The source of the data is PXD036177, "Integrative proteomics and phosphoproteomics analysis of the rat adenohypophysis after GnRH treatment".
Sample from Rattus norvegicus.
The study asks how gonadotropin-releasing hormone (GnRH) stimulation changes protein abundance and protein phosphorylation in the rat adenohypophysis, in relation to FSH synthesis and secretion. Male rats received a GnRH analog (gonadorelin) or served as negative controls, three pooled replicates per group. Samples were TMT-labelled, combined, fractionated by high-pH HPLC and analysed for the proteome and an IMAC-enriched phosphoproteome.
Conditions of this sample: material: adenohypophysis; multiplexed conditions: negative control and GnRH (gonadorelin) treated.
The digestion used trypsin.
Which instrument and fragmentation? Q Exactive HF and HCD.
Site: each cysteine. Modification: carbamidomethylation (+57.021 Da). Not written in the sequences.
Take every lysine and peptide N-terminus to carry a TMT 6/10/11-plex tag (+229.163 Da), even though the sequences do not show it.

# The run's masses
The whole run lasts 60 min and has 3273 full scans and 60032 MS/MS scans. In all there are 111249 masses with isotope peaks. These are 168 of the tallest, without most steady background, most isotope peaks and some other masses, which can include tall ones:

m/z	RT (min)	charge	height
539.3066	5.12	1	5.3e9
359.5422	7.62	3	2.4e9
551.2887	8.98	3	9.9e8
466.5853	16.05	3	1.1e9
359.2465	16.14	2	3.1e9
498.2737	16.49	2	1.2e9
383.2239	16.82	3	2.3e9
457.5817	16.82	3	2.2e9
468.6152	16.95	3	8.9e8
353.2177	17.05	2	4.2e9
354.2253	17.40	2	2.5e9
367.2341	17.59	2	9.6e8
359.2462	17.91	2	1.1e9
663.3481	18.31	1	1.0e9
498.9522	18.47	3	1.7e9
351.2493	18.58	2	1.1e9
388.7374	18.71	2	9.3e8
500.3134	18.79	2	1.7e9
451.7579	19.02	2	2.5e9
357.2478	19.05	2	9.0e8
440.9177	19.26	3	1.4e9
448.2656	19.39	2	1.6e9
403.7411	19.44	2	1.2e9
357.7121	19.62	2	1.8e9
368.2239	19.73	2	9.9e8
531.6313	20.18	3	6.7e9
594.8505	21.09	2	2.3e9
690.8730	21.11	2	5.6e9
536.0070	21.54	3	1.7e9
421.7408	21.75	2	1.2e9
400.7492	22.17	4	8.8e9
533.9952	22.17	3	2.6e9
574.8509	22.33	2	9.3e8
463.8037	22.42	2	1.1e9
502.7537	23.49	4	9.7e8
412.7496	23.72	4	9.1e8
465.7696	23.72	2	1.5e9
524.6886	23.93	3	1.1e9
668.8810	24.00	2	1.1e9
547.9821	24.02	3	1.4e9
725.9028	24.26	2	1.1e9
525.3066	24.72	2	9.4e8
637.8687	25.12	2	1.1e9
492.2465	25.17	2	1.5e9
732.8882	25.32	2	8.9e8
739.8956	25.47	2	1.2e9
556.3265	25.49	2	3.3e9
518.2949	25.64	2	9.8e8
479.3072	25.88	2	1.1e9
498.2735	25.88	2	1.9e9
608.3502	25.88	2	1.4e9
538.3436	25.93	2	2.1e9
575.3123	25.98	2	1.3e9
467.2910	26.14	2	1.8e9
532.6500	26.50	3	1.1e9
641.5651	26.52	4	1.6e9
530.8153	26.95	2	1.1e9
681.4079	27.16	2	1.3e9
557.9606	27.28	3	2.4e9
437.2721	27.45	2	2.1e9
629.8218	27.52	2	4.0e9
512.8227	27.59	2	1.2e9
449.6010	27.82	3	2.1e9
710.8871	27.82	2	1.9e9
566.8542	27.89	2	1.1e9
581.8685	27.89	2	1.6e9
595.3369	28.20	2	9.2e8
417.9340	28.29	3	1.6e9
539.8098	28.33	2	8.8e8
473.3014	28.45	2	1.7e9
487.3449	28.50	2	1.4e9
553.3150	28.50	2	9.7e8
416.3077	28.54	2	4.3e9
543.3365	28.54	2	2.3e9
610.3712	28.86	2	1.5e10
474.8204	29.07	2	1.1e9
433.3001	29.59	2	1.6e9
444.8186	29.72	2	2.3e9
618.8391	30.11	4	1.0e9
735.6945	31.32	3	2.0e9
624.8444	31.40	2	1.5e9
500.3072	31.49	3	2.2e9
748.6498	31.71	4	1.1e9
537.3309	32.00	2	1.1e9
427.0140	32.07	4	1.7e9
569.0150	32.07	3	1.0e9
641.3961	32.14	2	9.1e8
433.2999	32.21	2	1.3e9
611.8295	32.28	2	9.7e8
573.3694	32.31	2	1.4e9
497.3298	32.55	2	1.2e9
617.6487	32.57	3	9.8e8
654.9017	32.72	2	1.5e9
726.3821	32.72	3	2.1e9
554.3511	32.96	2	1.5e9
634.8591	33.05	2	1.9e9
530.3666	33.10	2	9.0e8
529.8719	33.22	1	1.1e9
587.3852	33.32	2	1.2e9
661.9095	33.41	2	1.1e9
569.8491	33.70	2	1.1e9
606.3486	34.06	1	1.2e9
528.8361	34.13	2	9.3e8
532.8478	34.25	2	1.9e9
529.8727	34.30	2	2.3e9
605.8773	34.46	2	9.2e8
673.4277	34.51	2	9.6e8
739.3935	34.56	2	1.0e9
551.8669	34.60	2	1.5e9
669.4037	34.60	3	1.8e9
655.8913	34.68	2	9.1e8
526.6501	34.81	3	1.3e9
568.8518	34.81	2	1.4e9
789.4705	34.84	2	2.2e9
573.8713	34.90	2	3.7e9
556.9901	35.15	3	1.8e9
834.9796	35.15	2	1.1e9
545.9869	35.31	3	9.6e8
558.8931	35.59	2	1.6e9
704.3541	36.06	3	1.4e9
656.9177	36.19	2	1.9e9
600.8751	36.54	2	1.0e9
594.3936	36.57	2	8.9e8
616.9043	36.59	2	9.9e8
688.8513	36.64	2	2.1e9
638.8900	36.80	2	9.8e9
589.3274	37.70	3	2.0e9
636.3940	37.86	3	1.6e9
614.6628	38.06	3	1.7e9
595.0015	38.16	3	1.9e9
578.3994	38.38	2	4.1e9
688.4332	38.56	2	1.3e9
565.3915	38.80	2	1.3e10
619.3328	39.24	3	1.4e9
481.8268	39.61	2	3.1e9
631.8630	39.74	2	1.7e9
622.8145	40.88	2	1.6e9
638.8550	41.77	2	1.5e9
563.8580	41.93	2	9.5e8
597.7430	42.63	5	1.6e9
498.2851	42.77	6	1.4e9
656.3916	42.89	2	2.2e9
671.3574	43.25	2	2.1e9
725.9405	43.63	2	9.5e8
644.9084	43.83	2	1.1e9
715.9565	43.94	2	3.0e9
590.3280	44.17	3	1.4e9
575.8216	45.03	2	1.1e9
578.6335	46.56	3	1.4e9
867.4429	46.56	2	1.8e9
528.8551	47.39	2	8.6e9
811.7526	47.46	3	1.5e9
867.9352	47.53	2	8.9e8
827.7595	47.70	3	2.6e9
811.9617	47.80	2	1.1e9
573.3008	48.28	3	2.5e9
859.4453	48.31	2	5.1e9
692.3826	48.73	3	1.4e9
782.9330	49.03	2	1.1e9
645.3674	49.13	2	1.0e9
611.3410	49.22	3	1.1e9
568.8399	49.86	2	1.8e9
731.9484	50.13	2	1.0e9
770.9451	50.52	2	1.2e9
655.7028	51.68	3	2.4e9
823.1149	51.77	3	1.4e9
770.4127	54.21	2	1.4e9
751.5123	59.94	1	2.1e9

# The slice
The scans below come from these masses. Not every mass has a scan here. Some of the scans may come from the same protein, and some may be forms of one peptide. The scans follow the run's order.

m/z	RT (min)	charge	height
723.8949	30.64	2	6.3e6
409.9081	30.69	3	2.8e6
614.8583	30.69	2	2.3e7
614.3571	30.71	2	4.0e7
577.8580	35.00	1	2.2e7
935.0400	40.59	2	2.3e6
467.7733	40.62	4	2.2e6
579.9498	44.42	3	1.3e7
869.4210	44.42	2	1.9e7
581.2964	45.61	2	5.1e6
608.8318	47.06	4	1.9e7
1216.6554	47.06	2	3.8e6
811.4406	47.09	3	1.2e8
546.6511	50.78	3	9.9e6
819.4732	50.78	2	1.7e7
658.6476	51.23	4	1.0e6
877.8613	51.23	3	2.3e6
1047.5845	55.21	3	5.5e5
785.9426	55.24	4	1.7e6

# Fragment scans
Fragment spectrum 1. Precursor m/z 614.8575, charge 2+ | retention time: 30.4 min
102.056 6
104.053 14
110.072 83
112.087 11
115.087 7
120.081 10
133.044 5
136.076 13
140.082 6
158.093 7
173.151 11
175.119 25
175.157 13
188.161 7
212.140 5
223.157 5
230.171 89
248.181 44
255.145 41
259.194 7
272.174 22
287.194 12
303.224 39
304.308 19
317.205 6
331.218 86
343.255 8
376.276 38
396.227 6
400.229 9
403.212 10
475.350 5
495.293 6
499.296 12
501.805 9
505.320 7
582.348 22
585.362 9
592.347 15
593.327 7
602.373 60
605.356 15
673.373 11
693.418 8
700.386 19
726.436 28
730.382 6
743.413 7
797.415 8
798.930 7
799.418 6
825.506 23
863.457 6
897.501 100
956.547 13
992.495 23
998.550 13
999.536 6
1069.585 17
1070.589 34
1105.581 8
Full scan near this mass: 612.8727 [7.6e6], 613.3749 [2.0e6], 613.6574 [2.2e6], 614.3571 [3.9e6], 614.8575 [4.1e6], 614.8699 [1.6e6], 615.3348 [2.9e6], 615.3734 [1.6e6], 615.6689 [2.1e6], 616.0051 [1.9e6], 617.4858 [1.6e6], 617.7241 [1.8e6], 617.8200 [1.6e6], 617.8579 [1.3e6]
Explained peaks:
m/z 175.119: y1
m/z 272.174: y2
m/z 403.212: y3
m/z 897.501: y8
m/z 331.218: b1
m/z 726.436: b5
m/z 825.506: b6
m/z 956.547: b7
m/z 158.093: y1-NH3
m/z 255.145: y2-NH3
m/z 303.224: a1
m/z 605.356: precursor-H2O 2+
m/z 396.227: PGQI internal
m/z 495.293: PGQIV internal
m/z 104.053: immonium M
m/z 112.087: immonium R-NH3
m/z 230.171: intact tag
Ranking:
* TPGQIVMPR isolated at M+1 (90%)

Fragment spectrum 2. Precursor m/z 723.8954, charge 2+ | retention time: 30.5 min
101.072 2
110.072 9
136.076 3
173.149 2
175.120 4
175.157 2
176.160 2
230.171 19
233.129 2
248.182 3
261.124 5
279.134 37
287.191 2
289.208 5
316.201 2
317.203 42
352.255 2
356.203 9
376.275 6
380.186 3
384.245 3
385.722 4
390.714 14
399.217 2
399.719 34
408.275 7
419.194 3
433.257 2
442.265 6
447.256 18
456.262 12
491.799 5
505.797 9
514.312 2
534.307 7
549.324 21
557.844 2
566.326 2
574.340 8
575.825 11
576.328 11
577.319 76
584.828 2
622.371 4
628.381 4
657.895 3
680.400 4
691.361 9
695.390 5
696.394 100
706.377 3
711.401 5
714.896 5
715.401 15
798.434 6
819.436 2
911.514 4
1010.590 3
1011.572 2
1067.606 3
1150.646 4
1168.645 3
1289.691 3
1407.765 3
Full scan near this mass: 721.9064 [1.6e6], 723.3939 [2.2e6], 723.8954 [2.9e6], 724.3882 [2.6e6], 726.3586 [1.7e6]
Explained peaks:
m/z 279.134: y2
m/z 380.186: y3
m/z 574.340: b4
m/z 711.401: b5
m/z 798.434: b6
m/z 399.719: b6 2+
m/z 911.514: b7
m/z 456.262: b7 2+
m/z 1010.590: b8
m/z 505.797: b8 2+
m/z 1067.606: b9
m/z 534.307: b9 2+
m/z 1168.645: b10
m/z 584.828: b10 2+
m/z 261.124: y2-H2O
m/z 419.194: y4-H2O
m/z 390.714: b6-H2O 2+
m/z 447.256: b7-H2O 2+
m/z 1150.646: b10-H2O
m/z 575.825: b10-H2O 2+
m/z 714.896: precursor-H2O 2+
m/z 110.072: immonium H
m/z 136.076: immonium Y
m/z 230.171: intact tag
m/z 576.328: b10-H2O 2+ M+1
Ranking:
* TTAAHSLVGTPY (99%)

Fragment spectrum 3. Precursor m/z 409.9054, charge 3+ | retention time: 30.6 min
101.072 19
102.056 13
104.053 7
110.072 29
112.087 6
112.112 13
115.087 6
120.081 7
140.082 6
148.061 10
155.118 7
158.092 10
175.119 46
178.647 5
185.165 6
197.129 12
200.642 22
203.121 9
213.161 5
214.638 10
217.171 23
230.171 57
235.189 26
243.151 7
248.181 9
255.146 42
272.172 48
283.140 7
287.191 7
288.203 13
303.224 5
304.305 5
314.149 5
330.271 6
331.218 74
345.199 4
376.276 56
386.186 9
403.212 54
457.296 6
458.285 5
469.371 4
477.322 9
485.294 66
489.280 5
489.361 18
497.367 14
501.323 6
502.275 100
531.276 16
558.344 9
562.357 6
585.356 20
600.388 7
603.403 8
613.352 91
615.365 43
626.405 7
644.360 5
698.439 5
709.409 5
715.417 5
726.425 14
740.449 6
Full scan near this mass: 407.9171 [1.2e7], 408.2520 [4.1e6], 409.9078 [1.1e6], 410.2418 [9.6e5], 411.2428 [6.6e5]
Explained peaks:
m/z 175.119: y1
m/z 272.172: y2
m/z 403.212: y3
m/z 615.365: y5
m/z 331.218: b1
m/z 485.294: b3
m/z 613.352: b4
m/z 158.092: y1-NH3
m/z 255.146: y2-NH3
m/z 386.186: y3-NH3
m/z 709.409: b5-NH3
m/z 303.224: a1
m/z 457.296: a3
m/z 585.356: a4
m/z 185.165: IV-CO internal
m/z 213.161: IV internal
m/z 283.140: PGQ internal
m/z 101.072: immonium Q
m/z 104.053: immonium M
m/z 112.087: immonium R-NH3
m/z 230.171: intact tag
Ranking:
* TPGQIVMPR (90%)

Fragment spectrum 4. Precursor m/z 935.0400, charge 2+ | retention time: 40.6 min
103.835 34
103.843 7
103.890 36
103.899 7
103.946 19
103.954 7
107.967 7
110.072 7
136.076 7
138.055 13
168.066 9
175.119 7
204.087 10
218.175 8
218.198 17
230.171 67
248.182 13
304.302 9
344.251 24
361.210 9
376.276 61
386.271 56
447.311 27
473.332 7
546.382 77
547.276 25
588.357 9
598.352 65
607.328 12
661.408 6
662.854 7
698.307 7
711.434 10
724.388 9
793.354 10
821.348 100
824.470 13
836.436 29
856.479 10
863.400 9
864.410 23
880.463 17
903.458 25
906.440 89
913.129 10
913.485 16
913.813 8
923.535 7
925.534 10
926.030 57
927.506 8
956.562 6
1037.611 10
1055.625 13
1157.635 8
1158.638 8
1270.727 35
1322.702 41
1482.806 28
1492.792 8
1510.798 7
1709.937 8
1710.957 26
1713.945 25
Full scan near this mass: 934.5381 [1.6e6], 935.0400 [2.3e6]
Explained peaks:
m/z 376.276: y1
m/z 447.311: y2
m/z 546.382: y3
m/z 661.408: y4
m/z 824.470: y5
m/z 923.535: y6
m/z 1157.635: y8
m/z 1270.727: y9
m/z 1482.806: y11
m/z 386.271: b1
m/z 598.352: b3
m/z 711.434: b4
m/z 1322.702: b9
m/z 1492.792: b11
m/z 925.534: precursor-H2O 2+
m/z 926.030: precursor-NH3 2+
m/z 136.076: immonium Y
m/z 230.171: intact tag
m/z 1158.638: y8 M+1
Ranking:
* RPDIAYVYDVAK isolated at M+1 (99%)

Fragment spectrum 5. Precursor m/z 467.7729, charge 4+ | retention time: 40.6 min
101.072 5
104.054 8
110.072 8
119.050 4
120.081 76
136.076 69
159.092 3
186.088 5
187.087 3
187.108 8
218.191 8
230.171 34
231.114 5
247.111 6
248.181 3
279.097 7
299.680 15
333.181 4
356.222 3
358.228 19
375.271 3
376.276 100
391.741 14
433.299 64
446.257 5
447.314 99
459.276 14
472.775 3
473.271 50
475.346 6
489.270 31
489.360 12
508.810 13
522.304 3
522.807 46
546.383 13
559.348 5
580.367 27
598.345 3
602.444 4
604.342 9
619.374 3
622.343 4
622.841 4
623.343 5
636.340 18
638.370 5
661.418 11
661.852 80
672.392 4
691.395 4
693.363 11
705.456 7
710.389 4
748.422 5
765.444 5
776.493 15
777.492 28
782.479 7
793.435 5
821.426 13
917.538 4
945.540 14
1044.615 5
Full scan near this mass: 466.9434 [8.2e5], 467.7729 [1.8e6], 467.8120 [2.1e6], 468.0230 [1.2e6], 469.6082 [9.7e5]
Explained peaks:
m/z 376.276: y1
m/z 447.314: y2
m/z 546.383: y3
m/z 661.418: y4
m/z 598.345: b3
m/z 299.680: b3 2+
m/z 356.222: b4 2+
m/z 782.479: b5
m/z 391.741: b5 2+
m/z 945.540: b6
m/z 473.271: b6 2+
m/z 1044.615: b7
m/z 522.807: b7 2+
m/z 604.342: b8 2+
m/z 661.852: b9 2+
m/z 765.444: b5-NH3
m/z 917.538: a6
m/z 279.097: YD internal
m/z 136.076: immonium Y
m/z 230.171: intact tag
Ranking:
* RPDIAYVYDVAK (99%)

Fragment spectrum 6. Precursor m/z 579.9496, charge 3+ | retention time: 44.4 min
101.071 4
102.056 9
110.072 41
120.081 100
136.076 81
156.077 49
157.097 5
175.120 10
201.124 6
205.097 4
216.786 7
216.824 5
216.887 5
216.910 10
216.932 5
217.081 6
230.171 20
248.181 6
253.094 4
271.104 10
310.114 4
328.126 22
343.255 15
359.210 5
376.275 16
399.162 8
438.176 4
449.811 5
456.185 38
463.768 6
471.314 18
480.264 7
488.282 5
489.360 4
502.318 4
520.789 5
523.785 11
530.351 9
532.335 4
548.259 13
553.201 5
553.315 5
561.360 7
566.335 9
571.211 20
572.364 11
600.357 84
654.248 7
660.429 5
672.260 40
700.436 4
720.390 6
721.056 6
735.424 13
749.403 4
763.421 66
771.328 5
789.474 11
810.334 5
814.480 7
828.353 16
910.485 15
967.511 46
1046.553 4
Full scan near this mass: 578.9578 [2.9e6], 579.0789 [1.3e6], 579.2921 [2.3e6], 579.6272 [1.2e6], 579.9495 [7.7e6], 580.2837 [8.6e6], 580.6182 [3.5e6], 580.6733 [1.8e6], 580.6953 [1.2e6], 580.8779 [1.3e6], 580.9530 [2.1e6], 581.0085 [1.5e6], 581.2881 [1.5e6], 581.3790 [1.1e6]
Explained peaks:
m/z 156.077: y1
m/z 271.104: y2
m/z 328.126: y3
m/z 399.162: y4
m/z 456.185: y5
m/z 571.211: y6
m/z 672.260: y7
m/z 771.328: y8
m/z 828.353: y9
m/z 343.255: b1
m/z 471.314: b2
m/z 600.357: b3
m/z 763.421: b4
m/z 910.485: b5
m/z 967.511: b6
m/z 253.094: y2-H2O
m/z 310.114: y3-H2O
m/z 438.176: y5-H2O
m/z 553.201: y6-H2O
m/z 654.248: y7-H2O
m/z 810.334: y9-H2O
m/z 572.364: a3
m/z 735.424: a4
m/z 157.097: GV internal
m/z 201.124: VT internal
m/z 205.097: FG internal
m/z 217.081: TD internal
m/z 101.071: immonium Q
m/z 102.056: immonium E
m/z 110.072: immonium H
m/z 120.081: immonium F
m/z 136.076: immonium Y
m/z 230.171: intact tag
Ranking:
* LQEYFGVTDGAGDH (99%)

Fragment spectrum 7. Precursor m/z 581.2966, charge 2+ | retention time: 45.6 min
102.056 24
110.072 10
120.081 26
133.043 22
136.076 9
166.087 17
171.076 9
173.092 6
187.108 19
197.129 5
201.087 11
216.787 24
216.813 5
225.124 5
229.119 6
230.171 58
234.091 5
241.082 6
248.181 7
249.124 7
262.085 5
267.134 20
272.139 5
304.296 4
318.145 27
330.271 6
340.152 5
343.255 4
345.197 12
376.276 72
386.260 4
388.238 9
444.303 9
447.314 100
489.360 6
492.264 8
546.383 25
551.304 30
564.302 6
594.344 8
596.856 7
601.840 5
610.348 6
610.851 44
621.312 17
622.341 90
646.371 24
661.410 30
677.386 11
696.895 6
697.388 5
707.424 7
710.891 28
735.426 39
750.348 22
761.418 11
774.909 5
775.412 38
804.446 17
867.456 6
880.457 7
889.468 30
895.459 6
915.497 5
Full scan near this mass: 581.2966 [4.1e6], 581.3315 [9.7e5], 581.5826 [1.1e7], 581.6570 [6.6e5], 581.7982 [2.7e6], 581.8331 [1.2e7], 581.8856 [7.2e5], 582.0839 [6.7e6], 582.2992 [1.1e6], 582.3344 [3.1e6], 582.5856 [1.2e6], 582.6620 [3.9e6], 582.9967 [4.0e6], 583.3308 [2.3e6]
Explained peaks:
m/z 166.087: y1
m/z 267.134: y2
m/z 388.238: b2
m/z 551.304: b3
m/z 622.341: b4
m/z 735.426: b5
m/z 895.459: b6
m/z 249.124: y2-H2O
m/z 594.344: a4
m/z 867.456: a6
m/z 120.081: immonium F
m/z 133.043: immonium C(cam)
m/z 136.076: immonium Y
m/z 230.171: intact tag
Ranking:
* SAYALCTF (99%)

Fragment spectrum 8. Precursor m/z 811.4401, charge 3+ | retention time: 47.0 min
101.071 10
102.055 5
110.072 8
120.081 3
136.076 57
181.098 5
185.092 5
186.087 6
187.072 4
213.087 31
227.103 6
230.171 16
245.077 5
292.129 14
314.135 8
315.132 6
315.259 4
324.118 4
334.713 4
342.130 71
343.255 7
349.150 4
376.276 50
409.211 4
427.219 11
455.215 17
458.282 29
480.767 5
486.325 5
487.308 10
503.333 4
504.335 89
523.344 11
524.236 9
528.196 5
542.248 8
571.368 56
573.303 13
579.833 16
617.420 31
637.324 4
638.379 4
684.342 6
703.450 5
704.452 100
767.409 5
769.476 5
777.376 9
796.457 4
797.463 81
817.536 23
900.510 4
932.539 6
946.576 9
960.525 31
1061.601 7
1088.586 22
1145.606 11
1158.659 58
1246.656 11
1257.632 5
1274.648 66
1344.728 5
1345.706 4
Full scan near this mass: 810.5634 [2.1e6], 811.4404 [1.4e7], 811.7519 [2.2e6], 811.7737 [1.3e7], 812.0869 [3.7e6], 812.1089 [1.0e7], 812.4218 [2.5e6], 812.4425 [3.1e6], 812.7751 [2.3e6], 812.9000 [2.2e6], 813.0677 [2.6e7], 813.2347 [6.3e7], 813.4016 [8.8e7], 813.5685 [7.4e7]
Explained peaks:
m/z 376.276: y1
m/z 504.335: y2
m/z 617.420: y3
m/z 704.452: y4
m/z 817.536: y5
m/z 946.576: y6
m/z 1061.601: y7
m/z 1158.659: y8
m/z 579.833: y8 2+
m/z 1344.728: y10
m/z 343.255: b1
m/z 458.282: b2
m/z 571.368: b3
m/z 797.463: b5
m/z 960.525: b6
m/z 1088.586: b7
m/z 1145.606: b8
m/z 1274.648: b9
m/z 486.325: y2-H2O
m/z 487.308: y2-NH3
m/z 1257.632: b9-NH3
m/z 315.259: a1
m/z 1246.656: a9
m/z 185.092: PD-CO internal
m/z 186.087: QG internal
m/z 187.072: GE internal
m/z 213.087: PD internal
m/z 227.103: PE internal
m/z 245.077: DE internal
m/z 292.129: YQ internal
m/z 315.132: QGE internal
m/z 324.118: EPD-H2O internal
m/z 342.130: EPD internal
m/z 349.150: YQG internal
m/z 455.215: DLPE internal
m/z 542.248: PDEIS internal
m/z 101.071: immonium Q
m/z 102.055: immonium E
m/z 136.076: immonium Y
m/z 230.171: intact tag
Ranking:
* IDLPEYQGEPDEISIQK (99%)

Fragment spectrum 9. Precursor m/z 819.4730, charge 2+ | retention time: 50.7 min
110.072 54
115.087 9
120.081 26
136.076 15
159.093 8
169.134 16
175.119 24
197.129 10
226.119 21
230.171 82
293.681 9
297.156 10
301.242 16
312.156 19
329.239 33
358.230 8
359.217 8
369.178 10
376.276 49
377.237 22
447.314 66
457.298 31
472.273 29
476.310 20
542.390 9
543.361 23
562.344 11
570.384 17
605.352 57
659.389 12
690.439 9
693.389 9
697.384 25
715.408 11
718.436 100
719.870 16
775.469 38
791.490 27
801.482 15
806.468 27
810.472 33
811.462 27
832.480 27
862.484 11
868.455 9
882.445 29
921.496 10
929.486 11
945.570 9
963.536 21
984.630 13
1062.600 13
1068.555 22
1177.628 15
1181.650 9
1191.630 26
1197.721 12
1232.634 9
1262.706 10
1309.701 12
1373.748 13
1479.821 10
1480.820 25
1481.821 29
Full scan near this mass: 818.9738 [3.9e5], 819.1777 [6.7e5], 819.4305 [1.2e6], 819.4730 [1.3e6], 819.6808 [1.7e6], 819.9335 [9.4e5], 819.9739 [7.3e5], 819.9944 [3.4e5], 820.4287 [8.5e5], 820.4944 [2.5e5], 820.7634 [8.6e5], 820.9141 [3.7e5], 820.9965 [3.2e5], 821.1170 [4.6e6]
Explained peaks:
m/z 376.276: y1
m/z 447.314: y2
m/z 562.344: y3
m/z 693.389: y4
m/z 806.468: y5
m/z 921.496: y6
m/z 1068.555: y7
m/z 1181.650: y8
m/z 1309.701: y9
m/z 329.239: b1
m/z 457.298: b2
m/z 570.384: b3
m/z 832.480: b5
m/z 945.570: b6
m/z 1191.630: b8
m/z 301.242: a1
m/z 542.390: a3
m/z 810.472: precursor-H2O 2+
m/z 120.081: immonium F
m/z 230.171: intact tag
Ranking:
* VQIFDLMDAK (99%)

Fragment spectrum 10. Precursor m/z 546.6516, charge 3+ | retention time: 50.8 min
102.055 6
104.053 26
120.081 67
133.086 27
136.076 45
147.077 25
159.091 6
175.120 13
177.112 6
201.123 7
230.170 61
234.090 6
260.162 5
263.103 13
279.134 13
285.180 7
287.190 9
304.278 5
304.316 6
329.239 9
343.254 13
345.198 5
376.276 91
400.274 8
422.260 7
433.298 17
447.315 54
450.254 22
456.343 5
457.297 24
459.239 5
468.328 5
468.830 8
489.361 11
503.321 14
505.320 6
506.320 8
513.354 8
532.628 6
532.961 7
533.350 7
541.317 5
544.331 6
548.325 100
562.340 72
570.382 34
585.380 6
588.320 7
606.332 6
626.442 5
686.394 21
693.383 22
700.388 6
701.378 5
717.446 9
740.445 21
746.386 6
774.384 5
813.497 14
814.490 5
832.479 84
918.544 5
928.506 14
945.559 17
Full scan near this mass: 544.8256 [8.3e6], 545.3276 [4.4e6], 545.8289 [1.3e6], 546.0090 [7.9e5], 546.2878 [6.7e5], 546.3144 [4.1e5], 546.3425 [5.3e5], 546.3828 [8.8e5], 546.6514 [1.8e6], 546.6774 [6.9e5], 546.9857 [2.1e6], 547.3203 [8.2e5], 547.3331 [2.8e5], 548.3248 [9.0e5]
Same neutral mass as scan 9, at another charge and at about the same time. Shared peaks include scan 9's b2, b3, b5, b6, y1, y2, y3 and y4.
Explained peaks:
m/z 376.276: y1
m/z 447.315: y2
m/z 562.340: y3
m/z 693.383: y4
m/z 329.239: b1
m/z 457.297: b2
m/z 570.382: b3
m/z 717.446: b4
m/z 832.479: b5
m/z 945.559: b6
m/z 544.331: y3-H2O
m/z 263.103: FD internal
m/z 104.053: immonium M
m/z 120.081: immonium F
m/z 230.170: intact tag
Ranking:
* VQIFDLMDAK (99%)

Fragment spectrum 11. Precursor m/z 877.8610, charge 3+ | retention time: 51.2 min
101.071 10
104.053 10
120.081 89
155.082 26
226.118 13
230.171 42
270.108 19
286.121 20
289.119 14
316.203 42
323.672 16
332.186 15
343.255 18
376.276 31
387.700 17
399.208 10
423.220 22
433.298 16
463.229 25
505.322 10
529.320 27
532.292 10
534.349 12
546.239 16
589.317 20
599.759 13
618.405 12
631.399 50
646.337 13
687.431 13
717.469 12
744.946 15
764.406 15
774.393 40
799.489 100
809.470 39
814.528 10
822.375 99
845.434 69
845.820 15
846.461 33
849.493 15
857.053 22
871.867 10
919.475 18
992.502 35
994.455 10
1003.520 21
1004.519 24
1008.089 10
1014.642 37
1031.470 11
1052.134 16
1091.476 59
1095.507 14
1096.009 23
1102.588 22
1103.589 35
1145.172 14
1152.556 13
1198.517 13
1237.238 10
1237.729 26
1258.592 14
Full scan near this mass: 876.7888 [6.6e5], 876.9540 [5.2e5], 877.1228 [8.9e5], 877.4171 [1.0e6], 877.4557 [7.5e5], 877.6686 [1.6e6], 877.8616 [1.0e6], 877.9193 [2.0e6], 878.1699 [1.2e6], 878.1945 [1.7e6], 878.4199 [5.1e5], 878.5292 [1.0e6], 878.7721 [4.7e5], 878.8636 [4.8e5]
Explained peaks:
m/z 376.276: y1
m/z 505.322: y2
m/z 618.405: y3
m/z 717.469: y4
m/z 1014.642: y7
m/z 857.053: y11 2+
m/z 1052.134: y14 2+
m/z 1145.172: y16 2+
m/z 343.255: b1
m/z 529.320: b3
m/z 919.475: b6
m/z 744.946: b9 2+
m/z 809.470: b10 2+
m/z 101.071: immonium Q
m/z 120.081: immonium F
m/z 230.171: intact tag
Ranking:
* IADFQDVLKEPSIVLEK (99%)

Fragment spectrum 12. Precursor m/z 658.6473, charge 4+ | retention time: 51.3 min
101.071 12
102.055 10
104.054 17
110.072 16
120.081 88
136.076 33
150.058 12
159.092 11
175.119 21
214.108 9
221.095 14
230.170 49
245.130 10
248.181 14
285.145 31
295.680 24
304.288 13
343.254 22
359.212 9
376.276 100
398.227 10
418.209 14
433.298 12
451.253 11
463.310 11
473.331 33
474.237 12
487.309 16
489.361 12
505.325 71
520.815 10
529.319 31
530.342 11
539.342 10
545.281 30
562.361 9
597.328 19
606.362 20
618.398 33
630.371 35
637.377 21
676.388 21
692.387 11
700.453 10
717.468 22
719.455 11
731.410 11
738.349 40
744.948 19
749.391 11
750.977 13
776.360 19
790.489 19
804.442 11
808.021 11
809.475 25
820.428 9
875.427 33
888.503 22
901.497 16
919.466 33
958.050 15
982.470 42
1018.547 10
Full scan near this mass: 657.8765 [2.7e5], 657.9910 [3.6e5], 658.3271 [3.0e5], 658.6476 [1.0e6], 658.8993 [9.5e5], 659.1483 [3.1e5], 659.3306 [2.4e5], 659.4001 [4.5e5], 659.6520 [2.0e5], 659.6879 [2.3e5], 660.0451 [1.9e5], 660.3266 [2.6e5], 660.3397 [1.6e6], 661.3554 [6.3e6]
Same neutral mass as scan 11, at another charge and at about the same time. The peaks in common include that scan's b3, b6, b9 2+, b10 2+, y1, y2, y3 and y4.
Explained peaks:
m/z 376.276: y1
m/z 505.325: y2
m/z 618.398: y3
m/z 717.468: y4
m/z 750.977: y9 2+
m/z 343.254: b1
m/z 529.319: b3
m/z 676.388: b4
m/z 804.442: b5
m/z 919.466: b6
m/z 1018.547: b7
m/z 744.948: b9 2+
m/z 809.475: b10 2+
m/z 901.497: b12 2+
m/z 958.050: b13 2+
m/z 487.309: y2-H2O
m/z 700.453: y4-NH3
m/z 101.071: immonium Q
m/z 102.055: immonium E
m/z 120.081: immonium F
m/z 230.170: intact tag
Ranking:
* IADFQDVLKEPSIVLEK (99%)

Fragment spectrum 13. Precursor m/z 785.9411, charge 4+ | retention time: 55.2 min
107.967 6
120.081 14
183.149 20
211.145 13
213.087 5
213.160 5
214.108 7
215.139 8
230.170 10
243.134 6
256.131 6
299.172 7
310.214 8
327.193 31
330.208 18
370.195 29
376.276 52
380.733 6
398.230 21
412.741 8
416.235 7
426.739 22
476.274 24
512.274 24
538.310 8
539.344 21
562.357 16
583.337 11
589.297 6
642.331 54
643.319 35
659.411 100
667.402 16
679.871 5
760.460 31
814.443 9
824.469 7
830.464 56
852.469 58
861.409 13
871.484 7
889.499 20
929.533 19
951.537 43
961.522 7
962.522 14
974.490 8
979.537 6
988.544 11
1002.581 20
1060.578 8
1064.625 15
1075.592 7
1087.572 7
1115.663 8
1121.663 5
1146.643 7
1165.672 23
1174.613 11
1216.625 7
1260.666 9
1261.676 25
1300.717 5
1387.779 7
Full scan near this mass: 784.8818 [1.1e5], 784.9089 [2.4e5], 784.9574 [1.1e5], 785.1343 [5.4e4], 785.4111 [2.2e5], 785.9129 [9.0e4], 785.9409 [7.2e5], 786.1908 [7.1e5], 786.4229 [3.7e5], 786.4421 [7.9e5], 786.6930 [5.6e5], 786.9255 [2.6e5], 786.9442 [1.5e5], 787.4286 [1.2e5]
Explained peaks:
m/z 376.276: y1
m/z 562.357: y2
m/z 659.411: y3
m/z 330.208: y3 2+
m/z 760.460: y4
m/z 380.733: y4 2+
m/z 889.499: y5
m/z 1002.581: y6
m/z 1115.663: y7
m/z 1387.779: y10
m/z 988.544: y16 2+
m/z 416.235: b2
m/z 642.331: b4
m/z 852.469: b6
m/z 951.537: b7
m/z 1064.625: b8
m/z 1165.672: b9
m/z 871.484: y5-H2O
m/z 979.537: y16-H2O 2+
m/z 398.230: b2-H2O
m/z 824.469: a6
m/z 183.149: PI-CO internal
m/z 211.145: PI internal
m/z 213.160: IV internal
m/z 215.139: LT internal
m/z 243.134: LE internal
m/z 256.131: TPG internal
m/z 299.172: NAL internal
m/z 310.214: PIV internal
m/z 589.297: PGTYGL internal
m/z 230.170: intact tag
Ranking:
* GEPEPIVLTPGTYGLSNALLETPWK (99%)

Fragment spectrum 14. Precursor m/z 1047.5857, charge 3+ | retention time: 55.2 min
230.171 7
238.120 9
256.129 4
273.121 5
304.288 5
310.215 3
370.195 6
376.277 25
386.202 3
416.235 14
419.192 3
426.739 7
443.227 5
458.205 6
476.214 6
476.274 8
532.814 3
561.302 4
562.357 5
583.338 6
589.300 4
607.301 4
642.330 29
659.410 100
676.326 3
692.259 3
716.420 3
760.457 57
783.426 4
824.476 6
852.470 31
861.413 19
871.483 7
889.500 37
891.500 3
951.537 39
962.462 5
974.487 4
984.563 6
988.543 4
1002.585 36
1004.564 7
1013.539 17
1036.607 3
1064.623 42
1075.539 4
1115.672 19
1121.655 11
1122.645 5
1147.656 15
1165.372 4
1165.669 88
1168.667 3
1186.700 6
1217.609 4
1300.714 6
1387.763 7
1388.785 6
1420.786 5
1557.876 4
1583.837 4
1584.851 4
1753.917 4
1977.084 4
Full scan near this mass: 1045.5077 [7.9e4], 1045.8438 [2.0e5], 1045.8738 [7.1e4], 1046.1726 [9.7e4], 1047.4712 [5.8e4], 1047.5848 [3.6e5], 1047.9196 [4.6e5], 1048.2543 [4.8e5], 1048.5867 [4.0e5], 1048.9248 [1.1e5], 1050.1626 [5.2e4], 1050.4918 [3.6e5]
Same neutral mass as scan 13, in a different charge state and at about the same time. Recurring here: that scan's y1, y2, y3, y4, y5, y6, y7 and y16 2+.
Explained peaks:
m/z 376.277: y1
m/z 562.357: y2
m/z 659.410: y3
m/z 760.457: y4
m/z 889.500: y5
m/z 1002.585: y6
m/z 1115.672: y7
m/z 1186.700: y8
m/z 1557.876: y12
m/z 988.543: y16 2+
m/z 416.235: b2
m/z 642.330: b4
m/z 852.470: b6
m/z 951.537: b7
m/z 1064.623: b8
m/z 1165.669: b9
m/z 1420.786: b12
m/z 871.483: y5-H2O
m/z 984.563: y6-H2O
m/z 1147.656: b9-H2O
m/z 824.476: a6
m/z 238.120: TPG-H2O internal
m/z 256.129: TPG internal
m/z 273.121: SNA internal
m/z 310.215: PIV internal
m/z 386.202: LSNA internal
m/z 419.192: PGTY internal
m/z 476.214: PGTYG internal
m/z 589.300: PGTYGL internal
m/z 230.171: intact tag
Ranking:
* GEPEPIVLTPGTYGLSNALLETPWK (99%)

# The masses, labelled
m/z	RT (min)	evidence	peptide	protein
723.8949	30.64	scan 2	TTAAHSLVGTPY	Nek7 (or a close relative)
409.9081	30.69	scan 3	TPGQIVMPR	Itpa
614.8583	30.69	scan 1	TPGQIVMPR isolated at M+1	Itpa
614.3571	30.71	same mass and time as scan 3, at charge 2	TPGQIVMPR	Itpa
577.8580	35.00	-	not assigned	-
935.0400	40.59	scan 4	RPDIAYVYDVAK isolated at M+1	Nek7
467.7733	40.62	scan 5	RPDIAYVYDVAK	Nek7
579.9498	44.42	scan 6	LQEYFGVTDGAGDH	Itpa
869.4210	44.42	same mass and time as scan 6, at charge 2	LQEYFGVTDGAGDH	Itpa
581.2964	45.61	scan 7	SAYALCTF	Itpa
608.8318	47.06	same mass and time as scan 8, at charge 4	IDLPEYQGEPDEISIQK	Itpa
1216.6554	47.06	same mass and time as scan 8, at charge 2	IDLPEYQGEPDEISIQK	Itpa
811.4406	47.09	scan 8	IDLPEYQGEPDEISIQK	Itpa
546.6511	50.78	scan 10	VQIFDLMDAK	Nek7
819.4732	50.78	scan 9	VQIFDLMDAK	Nek7
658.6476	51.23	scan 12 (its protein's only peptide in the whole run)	IADFQDVLKEPSIVLEK	Tbc1d13 (rests on one peptide)
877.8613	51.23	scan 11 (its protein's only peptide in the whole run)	IADFQDVLKEPSIVLEK	Tbc1d13 (rests on one peptide)
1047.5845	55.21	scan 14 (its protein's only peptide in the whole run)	GEPEPIVLTPGTYGLSNALLETPWK	Tango2 (rests on one peptide)
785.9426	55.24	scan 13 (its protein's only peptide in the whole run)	GEPEPIVLTPGTYGLSNALLETPWK	Tango2 (rests on one peptide)

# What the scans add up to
- Scans 1, 3, 6, 7 and 8: 4 peptides of Inosine triphosphate pyrophosphatase (Itpa, D3ZW55). These scans cover residues 40-56, 111-118, 136-144 and 185-198 of its 198 residues.
- Scans 2, 4, 5, 9 and 10: 3 peptides of Serine/threonine-protein kinase Nek7 (Nek7, D3ZBE5). These scans cover residues 65-74, 190-201 and 282-293 of its 302 residues. 1 of the peptides could also come from a close relative.